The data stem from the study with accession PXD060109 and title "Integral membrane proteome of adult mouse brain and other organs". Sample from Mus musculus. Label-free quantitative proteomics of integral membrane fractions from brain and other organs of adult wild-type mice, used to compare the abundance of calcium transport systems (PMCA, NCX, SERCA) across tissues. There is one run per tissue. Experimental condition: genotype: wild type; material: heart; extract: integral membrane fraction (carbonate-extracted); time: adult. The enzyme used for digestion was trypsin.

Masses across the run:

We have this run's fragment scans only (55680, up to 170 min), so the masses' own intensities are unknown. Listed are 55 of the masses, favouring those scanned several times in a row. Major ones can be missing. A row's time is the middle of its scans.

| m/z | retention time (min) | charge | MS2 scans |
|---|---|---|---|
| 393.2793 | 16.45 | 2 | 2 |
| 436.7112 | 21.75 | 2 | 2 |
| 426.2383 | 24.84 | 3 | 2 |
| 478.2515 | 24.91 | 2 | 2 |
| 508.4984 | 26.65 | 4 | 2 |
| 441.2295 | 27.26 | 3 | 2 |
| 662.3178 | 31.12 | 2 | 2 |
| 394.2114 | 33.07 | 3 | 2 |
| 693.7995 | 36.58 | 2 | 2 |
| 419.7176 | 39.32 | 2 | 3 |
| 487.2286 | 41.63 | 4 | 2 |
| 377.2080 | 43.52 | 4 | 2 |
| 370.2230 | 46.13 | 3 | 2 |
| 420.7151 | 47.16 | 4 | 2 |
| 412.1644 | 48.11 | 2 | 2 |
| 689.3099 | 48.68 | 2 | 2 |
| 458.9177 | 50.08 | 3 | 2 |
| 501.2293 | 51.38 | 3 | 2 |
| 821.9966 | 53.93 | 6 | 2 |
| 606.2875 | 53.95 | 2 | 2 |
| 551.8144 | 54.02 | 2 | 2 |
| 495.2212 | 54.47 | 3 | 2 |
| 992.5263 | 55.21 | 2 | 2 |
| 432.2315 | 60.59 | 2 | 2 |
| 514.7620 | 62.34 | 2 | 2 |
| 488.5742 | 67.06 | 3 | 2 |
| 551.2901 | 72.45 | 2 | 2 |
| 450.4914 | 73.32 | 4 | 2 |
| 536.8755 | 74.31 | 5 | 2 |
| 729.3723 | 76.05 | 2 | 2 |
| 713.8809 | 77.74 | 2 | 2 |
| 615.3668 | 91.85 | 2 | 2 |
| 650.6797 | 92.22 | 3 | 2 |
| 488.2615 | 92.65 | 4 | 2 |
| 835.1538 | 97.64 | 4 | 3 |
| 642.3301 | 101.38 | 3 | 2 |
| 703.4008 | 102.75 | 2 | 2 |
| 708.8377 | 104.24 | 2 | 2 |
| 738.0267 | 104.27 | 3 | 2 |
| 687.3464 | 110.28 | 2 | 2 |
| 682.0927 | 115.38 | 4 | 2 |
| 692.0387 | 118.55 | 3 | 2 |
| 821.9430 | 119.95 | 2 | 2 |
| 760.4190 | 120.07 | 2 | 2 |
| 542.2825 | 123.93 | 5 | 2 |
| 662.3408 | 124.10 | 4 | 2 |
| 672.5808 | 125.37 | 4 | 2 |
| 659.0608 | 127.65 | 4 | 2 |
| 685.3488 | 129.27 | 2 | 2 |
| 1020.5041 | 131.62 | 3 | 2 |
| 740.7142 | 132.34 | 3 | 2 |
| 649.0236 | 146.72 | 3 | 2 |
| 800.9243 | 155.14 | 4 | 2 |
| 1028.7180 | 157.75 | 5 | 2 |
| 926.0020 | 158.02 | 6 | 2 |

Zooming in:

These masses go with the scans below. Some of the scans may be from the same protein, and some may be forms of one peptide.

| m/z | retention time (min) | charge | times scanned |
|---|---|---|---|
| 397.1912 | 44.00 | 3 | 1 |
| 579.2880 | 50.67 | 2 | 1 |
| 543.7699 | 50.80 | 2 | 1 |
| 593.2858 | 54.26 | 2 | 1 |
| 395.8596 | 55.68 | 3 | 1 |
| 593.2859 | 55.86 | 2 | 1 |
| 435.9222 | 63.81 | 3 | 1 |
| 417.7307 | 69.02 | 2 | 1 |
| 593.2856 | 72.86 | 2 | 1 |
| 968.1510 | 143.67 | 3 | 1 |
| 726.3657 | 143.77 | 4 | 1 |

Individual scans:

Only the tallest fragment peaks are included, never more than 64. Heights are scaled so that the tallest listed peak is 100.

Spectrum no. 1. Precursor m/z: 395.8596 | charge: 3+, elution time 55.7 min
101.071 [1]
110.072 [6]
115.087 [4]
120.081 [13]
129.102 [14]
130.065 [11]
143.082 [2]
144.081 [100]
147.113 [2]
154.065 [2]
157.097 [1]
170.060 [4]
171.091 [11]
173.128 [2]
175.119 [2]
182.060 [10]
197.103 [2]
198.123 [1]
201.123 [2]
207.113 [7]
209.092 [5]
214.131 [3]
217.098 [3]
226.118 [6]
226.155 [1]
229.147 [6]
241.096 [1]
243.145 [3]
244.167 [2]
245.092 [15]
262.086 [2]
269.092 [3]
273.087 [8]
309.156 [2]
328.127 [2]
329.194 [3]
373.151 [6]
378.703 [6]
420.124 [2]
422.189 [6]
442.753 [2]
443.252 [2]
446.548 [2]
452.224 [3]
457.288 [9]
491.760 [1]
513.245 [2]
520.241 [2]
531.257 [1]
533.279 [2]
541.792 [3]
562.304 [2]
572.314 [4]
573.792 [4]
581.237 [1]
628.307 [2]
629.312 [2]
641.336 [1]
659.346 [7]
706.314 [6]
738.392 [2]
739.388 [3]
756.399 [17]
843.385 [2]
Annotation: y1 +R (175.119) | y4 +TS(+27.99)E (520.241) | y5 +W (706.314) | y6 +H (843.385) | y6++ (422.189) | b2 +AA (143.082) | y8-H2O++ (513.245) | a2 (115.087) | Imm-H (110.072)
Candidates:
1. AASLHWTS(+27.99)ER | 0.25
2. AASLHWT(+27.99)SER | 0.15
The doubt is over which residue is modified.
Protein: Succinate dehydrogenase [ubiquinone] cytochrome b small subunit, mitochondrial (Sdhd, Q9CXV1), if the peptide is right

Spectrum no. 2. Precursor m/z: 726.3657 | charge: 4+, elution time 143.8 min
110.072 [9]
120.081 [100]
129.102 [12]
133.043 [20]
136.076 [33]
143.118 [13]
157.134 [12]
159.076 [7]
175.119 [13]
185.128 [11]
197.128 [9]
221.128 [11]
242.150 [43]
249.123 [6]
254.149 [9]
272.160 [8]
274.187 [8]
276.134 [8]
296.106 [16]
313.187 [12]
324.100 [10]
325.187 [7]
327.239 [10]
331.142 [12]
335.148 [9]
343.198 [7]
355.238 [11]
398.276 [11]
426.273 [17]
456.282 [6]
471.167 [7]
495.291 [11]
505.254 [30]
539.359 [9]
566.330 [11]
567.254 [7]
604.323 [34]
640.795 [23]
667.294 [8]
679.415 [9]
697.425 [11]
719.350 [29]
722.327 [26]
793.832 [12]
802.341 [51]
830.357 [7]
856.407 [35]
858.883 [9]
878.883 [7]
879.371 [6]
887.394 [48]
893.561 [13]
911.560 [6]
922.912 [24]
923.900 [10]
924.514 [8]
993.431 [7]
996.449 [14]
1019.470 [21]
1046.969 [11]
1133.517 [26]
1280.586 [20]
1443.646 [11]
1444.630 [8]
Annotation: y1 +R (175.119) | y2 +C(+57.02) (335.148) | y4 +GI (505.254) | y5 +V (604.323) | y6 +D (719.350) | y7 +H (856.407) | y8 +Y (1019.470) | y9 +N (1133.517) | y10 +F (1280.586) | y10++ (640.795) | y11 +Y (1443.646) | y11++ (722.327) | y12++ +C(+57.02) (802.341) | y13++ +L (858.883) | y14++ +G (887.394) | y15++ +A (922.912) | y16++ +F (996.449) | y17++ +T (1046.969) | b3 +AGL (242.150) | b5 +LA (426.273) | b6 +L (539.359) | b8 +SA (697.425) | b10 +LT (911.560) | y12-NH3++ (793.832) | y14-NH3++ (878.883) | b8-H2O (679.415) | a5 (398.276) | LA-CO internal (157.134) | SA internal (159.076) | LA internal (185.128) | TF-CO internal (221.128) | TF internal (249.123) | ALS-H2O internal (254.149) | ALS internal (272.160) | FAG internal (276.134) | C(+57.02)Y-CO internal (296.106) | C(+57.02)Y internal (324.100) | GLC(+57.02) internal (331.142) | ALSA internal (343.198) | C(+57.02)YF internal (471.167) | Imm-H (110.072) | Imm-F (120.081) | Imm-C(cam) (133.043) | Imm-Y (136.076)
Candidates:
1. AGLLALSALTFAGLC(+57.02)YFNYHDVGIC(+57.02)R | 0.99
Protein: Succinate dehydrogenase [ubiquinone] cytochrome b small subunit, mitochondrial (Sdhd, Q9CXV1)

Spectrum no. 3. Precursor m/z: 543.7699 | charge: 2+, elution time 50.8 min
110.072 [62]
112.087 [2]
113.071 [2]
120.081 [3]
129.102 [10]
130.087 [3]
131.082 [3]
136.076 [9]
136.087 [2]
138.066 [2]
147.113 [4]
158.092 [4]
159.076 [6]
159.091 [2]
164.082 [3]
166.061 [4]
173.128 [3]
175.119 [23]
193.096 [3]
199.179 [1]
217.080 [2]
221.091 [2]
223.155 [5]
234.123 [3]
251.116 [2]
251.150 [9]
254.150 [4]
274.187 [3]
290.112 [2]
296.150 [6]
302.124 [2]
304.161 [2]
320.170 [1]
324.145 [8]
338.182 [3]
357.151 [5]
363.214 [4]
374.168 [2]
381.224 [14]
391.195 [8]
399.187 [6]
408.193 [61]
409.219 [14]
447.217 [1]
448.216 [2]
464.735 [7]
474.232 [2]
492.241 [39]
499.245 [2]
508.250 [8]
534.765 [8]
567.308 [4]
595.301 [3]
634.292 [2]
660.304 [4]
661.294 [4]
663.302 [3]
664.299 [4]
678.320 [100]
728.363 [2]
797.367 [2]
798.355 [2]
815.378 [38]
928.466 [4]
Annotation: y1 +R (175.119) | y2 +E (304.161) | y3 +S (391.195) | y4 +T (492.241) | y5 +W (678.320) | y6 +H (815.378) | y6++ (408.193) | y7 +L (928.466) | y7++ (464.735) | y8++ +S (508.250) | b2 +AS (159.076) | b4 +LH (409.219) | b5 +W (595.301) | y1-NH3 (158.092) | y3-NH3 (374.168) | y4-H2O (474.232) | y5-H2O (660.304) | y5-NH3 (661.294) | y6-H2O (797.367) | y6-NH3 (798.355) | y6-H2O++ (399.187) | y8-H2O++ (499.245) | b3-H2O (254.150) | a2 (131.082) | a4 (381.224) | parent-H2O++ (534.765) | SE internal (217.080) | LH-CO internal (223.155) | LH internal (251.150) | HW-CO internal (296.150) | SLH-H2O internal (320.170) | HW internal (324.145) | SLH internal (338.182) | Imm-H (110.072) | Imm-R-NH3 (112.087) | Imm-W (159.091)
Candidates:
1. ASLHWTSER | 0.99
Protein: Succinate dehydrogenase [ubiquinone] cytochrome b small subunit, mitochondrial (Sdhd, Q9CXV1)

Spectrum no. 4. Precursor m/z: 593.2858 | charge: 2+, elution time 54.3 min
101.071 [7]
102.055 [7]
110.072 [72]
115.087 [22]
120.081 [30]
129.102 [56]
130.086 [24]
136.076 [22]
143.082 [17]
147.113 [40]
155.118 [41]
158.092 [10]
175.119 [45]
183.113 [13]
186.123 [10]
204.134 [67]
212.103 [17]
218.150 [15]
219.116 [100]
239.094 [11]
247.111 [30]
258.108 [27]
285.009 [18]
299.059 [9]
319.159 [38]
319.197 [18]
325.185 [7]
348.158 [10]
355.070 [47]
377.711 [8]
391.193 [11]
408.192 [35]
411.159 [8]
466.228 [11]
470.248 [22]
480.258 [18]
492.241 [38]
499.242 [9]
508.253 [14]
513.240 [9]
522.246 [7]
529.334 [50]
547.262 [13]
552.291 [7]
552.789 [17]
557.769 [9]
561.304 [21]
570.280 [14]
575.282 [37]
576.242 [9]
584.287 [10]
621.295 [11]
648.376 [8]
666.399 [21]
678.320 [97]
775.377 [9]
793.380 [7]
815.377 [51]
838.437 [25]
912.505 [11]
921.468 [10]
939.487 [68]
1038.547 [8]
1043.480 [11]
Compared with scan 3, the neutral mass is about 99.03 Da heavier. Recurring here: that scan's y1, y3, y4, y5, y6 and y6++. Moved by the same mass, divided by the ion's charge: scan 3's b2 to 258.108 (b3 here), b4 to 508.253 (b5 here), y8++ to 557.769 (y9++ here).
Annotation: y1 +R (175.119) | y3 +SE (391.193) | y4 +T (492.241) | y5 +W (678.320) | y6 +H (815.377) | y6++ (408.192) | y8 +S(+27.99)L (1043.480) | y8++ (522.246) | y9++ +A (557.769) | b2 +AA (143.082) | b3 +S(+27.99) (258.108) | b5 +LH (508.253) | y1-NH3 (158.092) | y8-H2O++ (513.240) | a2 (115.087) | a5 (480.258) | parent-H2O++ (584.287) | Imm-E (102.055) | Imm-H (110.072)
Candidates:
1. AAS(+27.99)LHWTSER | 0.85
Protein: Succinate dehydrogenase [ubiquinone] cytochrome b small subunit, mitochondrial (Sdhd, Q9CXV1)

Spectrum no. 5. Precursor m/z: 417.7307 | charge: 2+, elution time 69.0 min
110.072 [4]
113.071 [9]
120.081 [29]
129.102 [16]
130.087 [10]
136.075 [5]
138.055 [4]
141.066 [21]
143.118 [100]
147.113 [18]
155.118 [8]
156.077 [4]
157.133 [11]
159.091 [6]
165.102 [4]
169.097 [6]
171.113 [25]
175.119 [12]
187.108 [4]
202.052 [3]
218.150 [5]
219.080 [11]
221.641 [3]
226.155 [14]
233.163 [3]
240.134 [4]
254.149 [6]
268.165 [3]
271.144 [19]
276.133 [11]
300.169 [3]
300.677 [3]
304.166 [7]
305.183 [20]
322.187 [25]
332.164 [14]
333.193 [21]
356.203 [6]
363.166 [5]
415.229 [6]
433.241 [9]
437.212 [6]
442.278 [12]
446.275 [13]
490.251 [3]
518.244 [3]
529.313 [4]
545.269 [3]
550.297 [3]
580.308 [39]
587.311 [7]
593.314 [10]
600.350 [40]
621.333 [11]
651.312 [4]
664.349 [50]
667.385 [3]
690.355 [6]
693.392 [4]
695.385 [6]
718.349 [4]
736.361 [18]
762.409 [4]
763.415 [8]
Annotation: y1 +K (147.113) | y2 +W (333.193) | y3 +L (446.275) | y4 +M(+15.99) (593.314) | y5 +A (664.349) | y6 +V (763.415) | b2 +AV (171.113) | y1-H2O (129.102) | y1-NH3 (130.087) | y4-CH4SO (529.313) | y5-CH4SO (600.350) | a2 (143.118) | AM(+15.99)L internal (332.164) | AM(+15.99)LW internal (518.244) | Imm-W (159.091)
Candidates:
1. AVAM(+15.99)LWK | 0.99
Protein: Succinate dehydrogenase [ubiquinone] cytochrome b small subunit, mitochondrial (Sdhd, Q9CXV1)

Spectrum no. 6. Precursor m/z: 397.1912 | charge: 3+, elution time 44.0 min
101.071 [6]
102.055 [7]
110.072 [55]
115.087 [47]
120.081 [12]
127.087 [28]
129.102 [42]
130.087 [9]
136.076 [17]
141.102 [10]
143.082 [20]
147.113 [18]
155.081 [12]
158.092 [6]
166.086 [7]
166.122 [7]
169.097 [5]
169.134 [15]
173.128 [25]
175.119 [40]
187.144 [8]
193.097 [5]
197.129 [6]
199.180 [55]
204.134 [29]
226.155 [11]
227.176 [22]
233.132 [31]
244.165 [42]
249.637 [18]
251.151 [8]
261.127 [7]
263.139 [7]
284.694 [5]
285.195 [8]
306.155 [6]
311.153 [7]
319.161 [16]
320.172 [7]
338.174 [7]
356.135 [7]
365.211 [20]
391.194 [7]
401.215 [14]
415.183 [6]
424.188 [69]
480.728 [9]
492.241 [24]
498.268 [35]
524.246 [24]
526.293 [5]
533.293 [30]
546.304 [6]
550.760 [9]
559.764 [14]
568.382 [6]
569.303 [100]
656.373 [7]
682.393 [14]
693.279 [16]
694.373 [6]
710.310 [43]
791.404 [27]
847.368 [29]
Compared with scan 4, this peptide measures about 3.99 Da heavier. The peaks in common include that scan's b2, y1, y3 and y4. Shifted by that mass, divided by the ion's charge: scan 4's y8++ to 524.246, y9++ to 559.764.
Annotation: y1 +R (175.119) | y3 +SE (391.194) | y4 +T (492.241) | y5 +W(+31.99) (710.310) | y6 +H (847.368) | y6++ (424.188) | y7++ +L (480.728) | y8++ +S (524.246) | y9++ +A (559.764) | b2 +AA (143.082) | y1-NH3 (158.092) | y5-NH3 (693.279) | y6-H2O++ (415.183) | y9-H2O++ (550.760) | a2 (115.087) | Imm-E (102.055) | Imm-H (110.072)
Candidates:
1. AASLHW(+31.99)TSER | 0.90
Protein: Succinate dehydrogenase [ubiquinone] cytochrome b small subunit, mitochondrial (Sdhd, Q9CXV1)

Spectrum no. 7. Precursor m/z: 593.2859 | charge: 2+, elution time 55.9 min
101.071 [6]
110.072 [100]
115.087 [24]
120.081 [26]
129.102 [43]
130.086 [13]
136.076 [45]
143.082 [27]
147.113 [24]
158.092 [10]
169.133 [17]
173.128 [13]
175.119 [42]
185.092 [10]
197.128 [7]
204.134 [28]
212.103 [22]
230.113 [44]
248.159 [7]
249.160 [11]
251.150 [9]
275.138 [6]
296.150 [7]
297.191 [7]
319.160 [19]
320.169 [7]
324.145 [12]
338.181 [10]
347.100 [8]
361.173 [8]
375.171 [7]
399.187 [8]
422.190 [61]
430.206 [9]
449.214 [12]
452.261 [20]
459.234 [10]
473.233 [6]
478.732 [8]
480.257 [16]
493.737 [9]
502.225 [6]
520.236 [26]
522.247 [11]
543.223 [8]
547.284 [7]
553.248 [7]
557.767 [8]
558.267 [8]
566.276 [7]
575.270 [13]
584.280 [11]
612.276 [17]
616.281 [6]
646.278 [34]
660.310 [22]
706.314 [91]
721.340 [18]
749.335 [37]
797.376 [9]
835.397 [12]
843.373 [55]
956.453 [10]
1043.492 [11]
Same precursor as scan 4, but 2 min later. A modification may sit on another residue here, which would move the fragments between the two sites. The peaks in common include scan 4's b2, y1, y8, y8++ and y9++.
Annotation: y1 +R (175.119) | y4 +TS(+27.99)E (520.236) | y5 +W (706.314) | y6 +H (843.373) | y6++ (422.190) | y7 +L (956.453) | y7++ (478.732) | y8 +S (1043.492) | y8++ (522.247) | y9++ +A (557.767) | b2 +AA (143.082) | b3 +S (230.113) | b5 +LH (480.257) | y1-NH3 (158.092) | y4-H2O (502.225) | b3-H2O (212.103) | a2 (115.087) | a5 (452.261) | parent-H2O++ (584.280) | LH internal (251.150) | HW-CO internal (296.150) | SLH-H2O internal (320.169) | HW internal (324.145) | SLH internal (338.181) | Imm-H (110.072) | y9++ isotope (558.267)
Candidates:
1. AASLHWTS(+27.99)ER | 0.55
2. AASLHWT(+27.99)SER | 0.30
The doubt is over which residue is modified.
Protein: Succinate dehydrogenase [ubiquinone] cytochrome b small subunit, mitochondrial (Sdhd, Q9CXV1)

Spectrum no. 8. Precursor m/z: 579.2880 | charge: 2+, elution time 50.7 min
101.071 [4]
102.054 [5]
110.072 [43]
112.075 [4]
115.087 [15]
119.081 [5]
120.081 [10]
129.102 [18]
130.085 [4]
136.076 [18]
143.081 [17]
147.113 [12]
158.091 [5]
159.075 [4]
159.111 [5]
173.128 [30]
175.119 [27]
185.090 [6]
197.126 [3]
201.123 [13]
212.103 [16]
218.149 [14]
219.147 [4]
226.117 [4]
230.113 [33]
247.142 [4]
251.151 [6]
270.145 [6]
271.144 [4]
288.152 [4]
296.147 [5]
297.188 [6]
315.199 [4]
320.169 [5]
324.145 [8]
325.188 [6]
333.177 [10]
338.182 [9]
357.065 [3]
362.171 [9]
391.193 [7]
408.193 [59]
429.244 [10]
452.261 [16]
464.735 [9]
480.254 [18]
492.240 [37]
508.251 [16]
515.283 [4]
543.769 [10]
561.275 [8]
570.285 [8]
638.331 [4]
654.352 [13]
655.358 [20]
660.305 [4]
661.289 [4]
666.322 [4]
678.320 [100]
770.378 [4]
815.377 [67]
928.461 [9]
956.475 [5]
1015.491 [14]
Against scan 4, the neutral mass is about 28.00 Da lighter. Shared peaks include scan 4's b2, y1, y3, y4, y5, y6 and y6++. Moved by the same mass, divided by the ion's charge: scan 4's b3 to 230.113, b5 to 480.254, y8 to 1015.491, y8++ to 508.251, y9++ to 543.769.
Annotation: y1 +R (175.119) | y3 +SE (391.193) | y4 +T (492.240) | y5 +W (678.320) | y6 +H (815.377) | y6++ (408.193) | y7 +L (928.461) | y7++ (464.735) | y8 +S (1015.491) | y8++ (508.251) | y9++ +A (543.769) | b2 +AA (143.081) | b3 +S (230.113) | b5 +LH (480.254) | y1-NH3 (158.091) | y5-H2O (660.305) | y5-NH3 (661.289) | b3-H2O (212.103) | b4-H2O (325.188) | a2 (115.087) | a5 (452.261) | parent-H2O++ (570.285) | AS internal (159.075) | SL-CO internal (173.128) | SL internal (201.123) | LH internal (251.151) | SLH-H2O internal (320.169) | HW internal (324.145) | SLH internal (338.182) | Imm-E (102.054) | Imm-H (110.072)
Candidates:
1. AASLHWTSER | 0.99
Protein: Succinate dehydrogenase [ubiquinone] cytochrome b small subunit, mitochondrial (Sdhd, Q9CXV1)

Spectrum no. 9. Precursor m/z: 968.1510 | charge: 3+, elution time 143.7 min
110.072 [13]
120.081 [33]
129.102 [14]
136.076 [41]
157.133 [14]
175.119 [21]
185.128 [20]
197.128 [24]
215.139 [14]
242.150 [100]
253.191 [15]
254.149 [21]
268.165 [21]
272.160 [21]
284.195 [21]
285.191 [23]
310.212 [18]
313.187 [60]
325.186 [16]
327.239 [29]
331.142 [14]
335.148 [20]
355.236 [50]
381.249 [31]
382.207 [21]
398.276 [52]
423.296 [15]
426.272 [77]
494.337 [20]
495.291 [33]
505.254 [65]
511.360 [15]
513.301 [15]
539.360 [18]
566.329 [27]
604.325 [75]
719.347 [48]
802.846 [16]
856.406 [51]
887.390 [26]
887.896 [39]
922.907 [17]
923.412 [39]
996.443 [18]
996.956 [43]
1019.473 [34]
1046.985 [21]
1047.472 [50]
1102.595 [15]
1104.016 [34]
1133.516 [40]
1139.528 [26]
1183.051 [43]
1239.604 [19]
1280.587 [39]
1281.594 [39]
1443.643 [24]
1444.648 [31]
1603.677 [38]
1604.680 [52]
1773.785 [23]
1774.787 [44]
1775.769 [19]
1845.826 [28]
Same neutral mass as scan 2, in a different charge state and at about the same time. Recurring here: that scan's y8, y9, y10, y11, y14++, y15++, y16++ and y17++.
Annotation: y1 +R (175.119) | y2 +C(+57.02) (335.148) | y4 +GI (505.254) | y5 +V (604.325) | y6 +D (719.347) | y7 +H (856.406) | y8 +Y (1019.473) | y9 +N (1133.516) | y10 +F (1280.587) | y11 +Y (1443.643) | y12 +C(+57.02) (1603.677) | y14 +GL (1773.785) | y14++ (887.390) | y15++ +A (922.907) | y16++ +F (996.443) | y17++ +T (1046.985) | b3 +AGL (242.150) | b4 +L (355.236) | b5 +A (426.272) | b6 +L (539.360) | a4 (327.239) | a5 (398.276) | a6 (511.360) | LA-CO internal (157.133) | LA internal (185.128) | LT-H2O internal (197.128) | LT internal (215.139) | ALS-H2O internal (254.149) | ALS internal (272.160) | GLL internal (284.195) | GLC(+57.02) internal (331.142) | Imm-H (110.072) | Imm-F (120.081) | Imm-Y (136.076) | y14++ isotope (887.896) | y10 isotope (1281.594) | y11 isotope (1444.648) | y12 isotope (1604.680) | y14 isotope (1774.787)
Candidates:
1. AGLLALSALTFAGLC(+57.02)YFNYHDVGIC(+57.02)R | 0.99
Protein: Succinate dehydrogenase [ubiquinone] cytochrome b small subunit, mitochondrial (Sdhd, Q9CXV1)

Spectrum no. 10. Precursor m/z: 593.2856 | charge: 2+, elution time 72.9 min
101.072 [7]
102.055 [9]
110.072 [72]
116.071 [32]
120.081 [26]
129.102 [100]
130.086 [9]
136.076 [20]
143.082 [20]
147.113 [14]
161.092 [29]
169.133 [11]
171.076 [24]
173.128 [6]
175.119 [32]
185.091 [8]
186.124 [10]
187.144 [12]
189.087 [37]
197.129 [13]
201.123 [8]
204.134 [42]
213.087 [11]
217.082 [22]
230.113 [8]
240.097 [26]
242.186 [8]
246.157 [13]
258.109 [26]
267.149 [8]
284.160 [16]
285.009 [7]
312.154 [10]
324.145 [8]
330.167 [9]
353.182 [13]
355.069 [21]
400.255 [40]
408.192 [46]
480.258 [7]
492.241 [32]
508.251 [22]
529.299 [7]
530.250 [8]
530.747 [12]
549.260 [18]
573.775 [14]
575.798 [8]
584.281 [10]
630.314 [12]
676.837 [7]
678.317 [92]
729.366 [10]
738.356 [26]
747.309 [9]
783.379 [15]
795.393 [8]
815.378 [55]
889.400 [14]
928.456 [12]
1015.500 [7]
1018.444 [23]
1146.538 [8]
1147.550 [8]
Same precursor as scan 4, but 19 min later. A modification may sit on another residue here, which would move the fragments between the two sites. Shared peaks include scan 4's b3, b5, y1, y4, y5, y6 and y6++.
Annotation: y1 +R (175.119) | y4 +TSE (492.241) | y5 +W (678.317) | y6 +H (815.378) | y6++ (408.192) | y7 +L (928.456) | y8 +S (1015.500) | b2 +(+27.99)-AA (171.076) | b3 +S (258.109) | b5 +LH (508.251) | b3-H2O (240.097) | b4-H2O (353.182) | a2 (143.082) | a3 (230.113) | a5 (480.258) | parent-H2O++ (584.281) | Imm-E (102.055) | Imm-H (110.072)
Candidates:
1. (+27.99)-AASLHWTSER | 0.80
Protein: Succinate dehydrogenase [ubiquinone] cytochrome b small subunit, mitochondrial (Sdhd, Q9CXV1), if the peptide is right

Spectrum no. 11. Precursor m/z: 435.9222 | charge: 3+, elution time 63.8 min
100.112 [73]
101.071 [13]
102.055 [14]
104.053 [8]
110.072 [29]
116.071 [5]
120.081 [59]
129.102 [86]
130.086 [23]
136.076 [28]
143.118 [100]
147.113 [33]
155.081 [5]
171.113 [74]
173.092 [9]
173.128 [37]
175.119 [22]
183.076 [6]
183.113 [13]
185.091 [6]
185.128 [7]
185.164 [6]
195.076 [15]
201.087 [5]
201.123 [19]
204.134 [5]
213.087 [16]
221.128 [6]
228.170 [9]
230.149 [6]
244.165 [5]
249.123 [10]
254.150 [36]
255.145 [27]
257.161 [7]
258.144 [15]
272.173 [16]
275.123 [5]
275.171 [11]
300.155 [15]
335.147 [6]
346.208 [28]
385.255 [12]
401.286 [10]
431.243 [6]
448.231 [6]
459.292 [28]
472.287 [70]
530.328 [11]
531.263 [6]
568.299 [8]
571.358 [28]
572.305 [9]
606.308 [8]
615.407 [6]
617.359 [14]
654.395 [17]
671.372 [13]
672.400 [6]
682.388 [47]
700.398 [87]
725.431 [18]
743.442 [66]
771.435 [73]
Annotation: y1 +K (147.113) | y2 +Q (275.171) | y3 +A (346.208) | y4 +L (459.292) | y4++ (230.149) | y5 +A (530.328) | y6 +S (617.359) | b2 +VK (228.170) | y1-H2O (129.102) | y1-NH3 (130.086) | y2-H2O (257.161) | y2-NH3 (258.144) | Imm-Q (101.071) | Imm-F (120.081)
Candidates:
1. VKVTFNSALAQK | 0.99
Protein: Integral membrane protein 2B (Itm2b, O89051)

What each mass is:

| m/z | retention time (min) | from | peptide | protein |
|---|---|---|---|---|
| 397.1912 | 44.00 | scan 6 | AASLHW(+31.99)TSER | Sdhd |
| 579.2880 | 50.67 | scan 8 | AASLHWTSER | Sdhd |
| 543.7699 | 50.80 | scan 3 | ASLHWTSER | Sdhd |
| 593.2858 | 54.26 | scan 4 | AAS(+27.99)LHWTSER | Sdhd |
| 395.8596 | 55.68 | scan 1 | AASLHWTS(+27.99)ER (only a guess) | Sdhd, if the peptide is right |
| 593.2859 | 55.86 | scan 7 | AASLHWTS(+27.99)ER (site uncertain) | Sdhd |
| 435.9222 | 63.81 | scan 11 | VKVTFNSALAQK | Itm2b |
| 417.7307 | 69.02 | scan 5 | AVAM(+15.99)LWK | Sdhd |
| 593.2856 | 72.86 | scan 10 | (+27.99)-AASLHWTSER (uncertain) | Sdhd, if the peptide is right |
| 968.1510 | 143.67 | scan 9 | AGLLALSALTFAGLC(+57.02)YFNYHDVGIC(+57.02)R | Sdhd |
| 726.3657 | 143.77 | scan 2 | AGLLALSALTFAGLC(+57.02)YFNYHDVGIC(+57.02)R | Sdhd |

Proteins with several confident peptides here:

- Scans 2, 3, 4, 5, 6, 7, 8 and 9: 4 peptides of Succinate dehydrogenase [ubiquinone] cytochrome b small subunit, mitochondrial (Sdhd, Q9CXV1). These scans cover residues 61-70 and 126-158 of its 159 residues. Scans 1 and 10 may belong here too.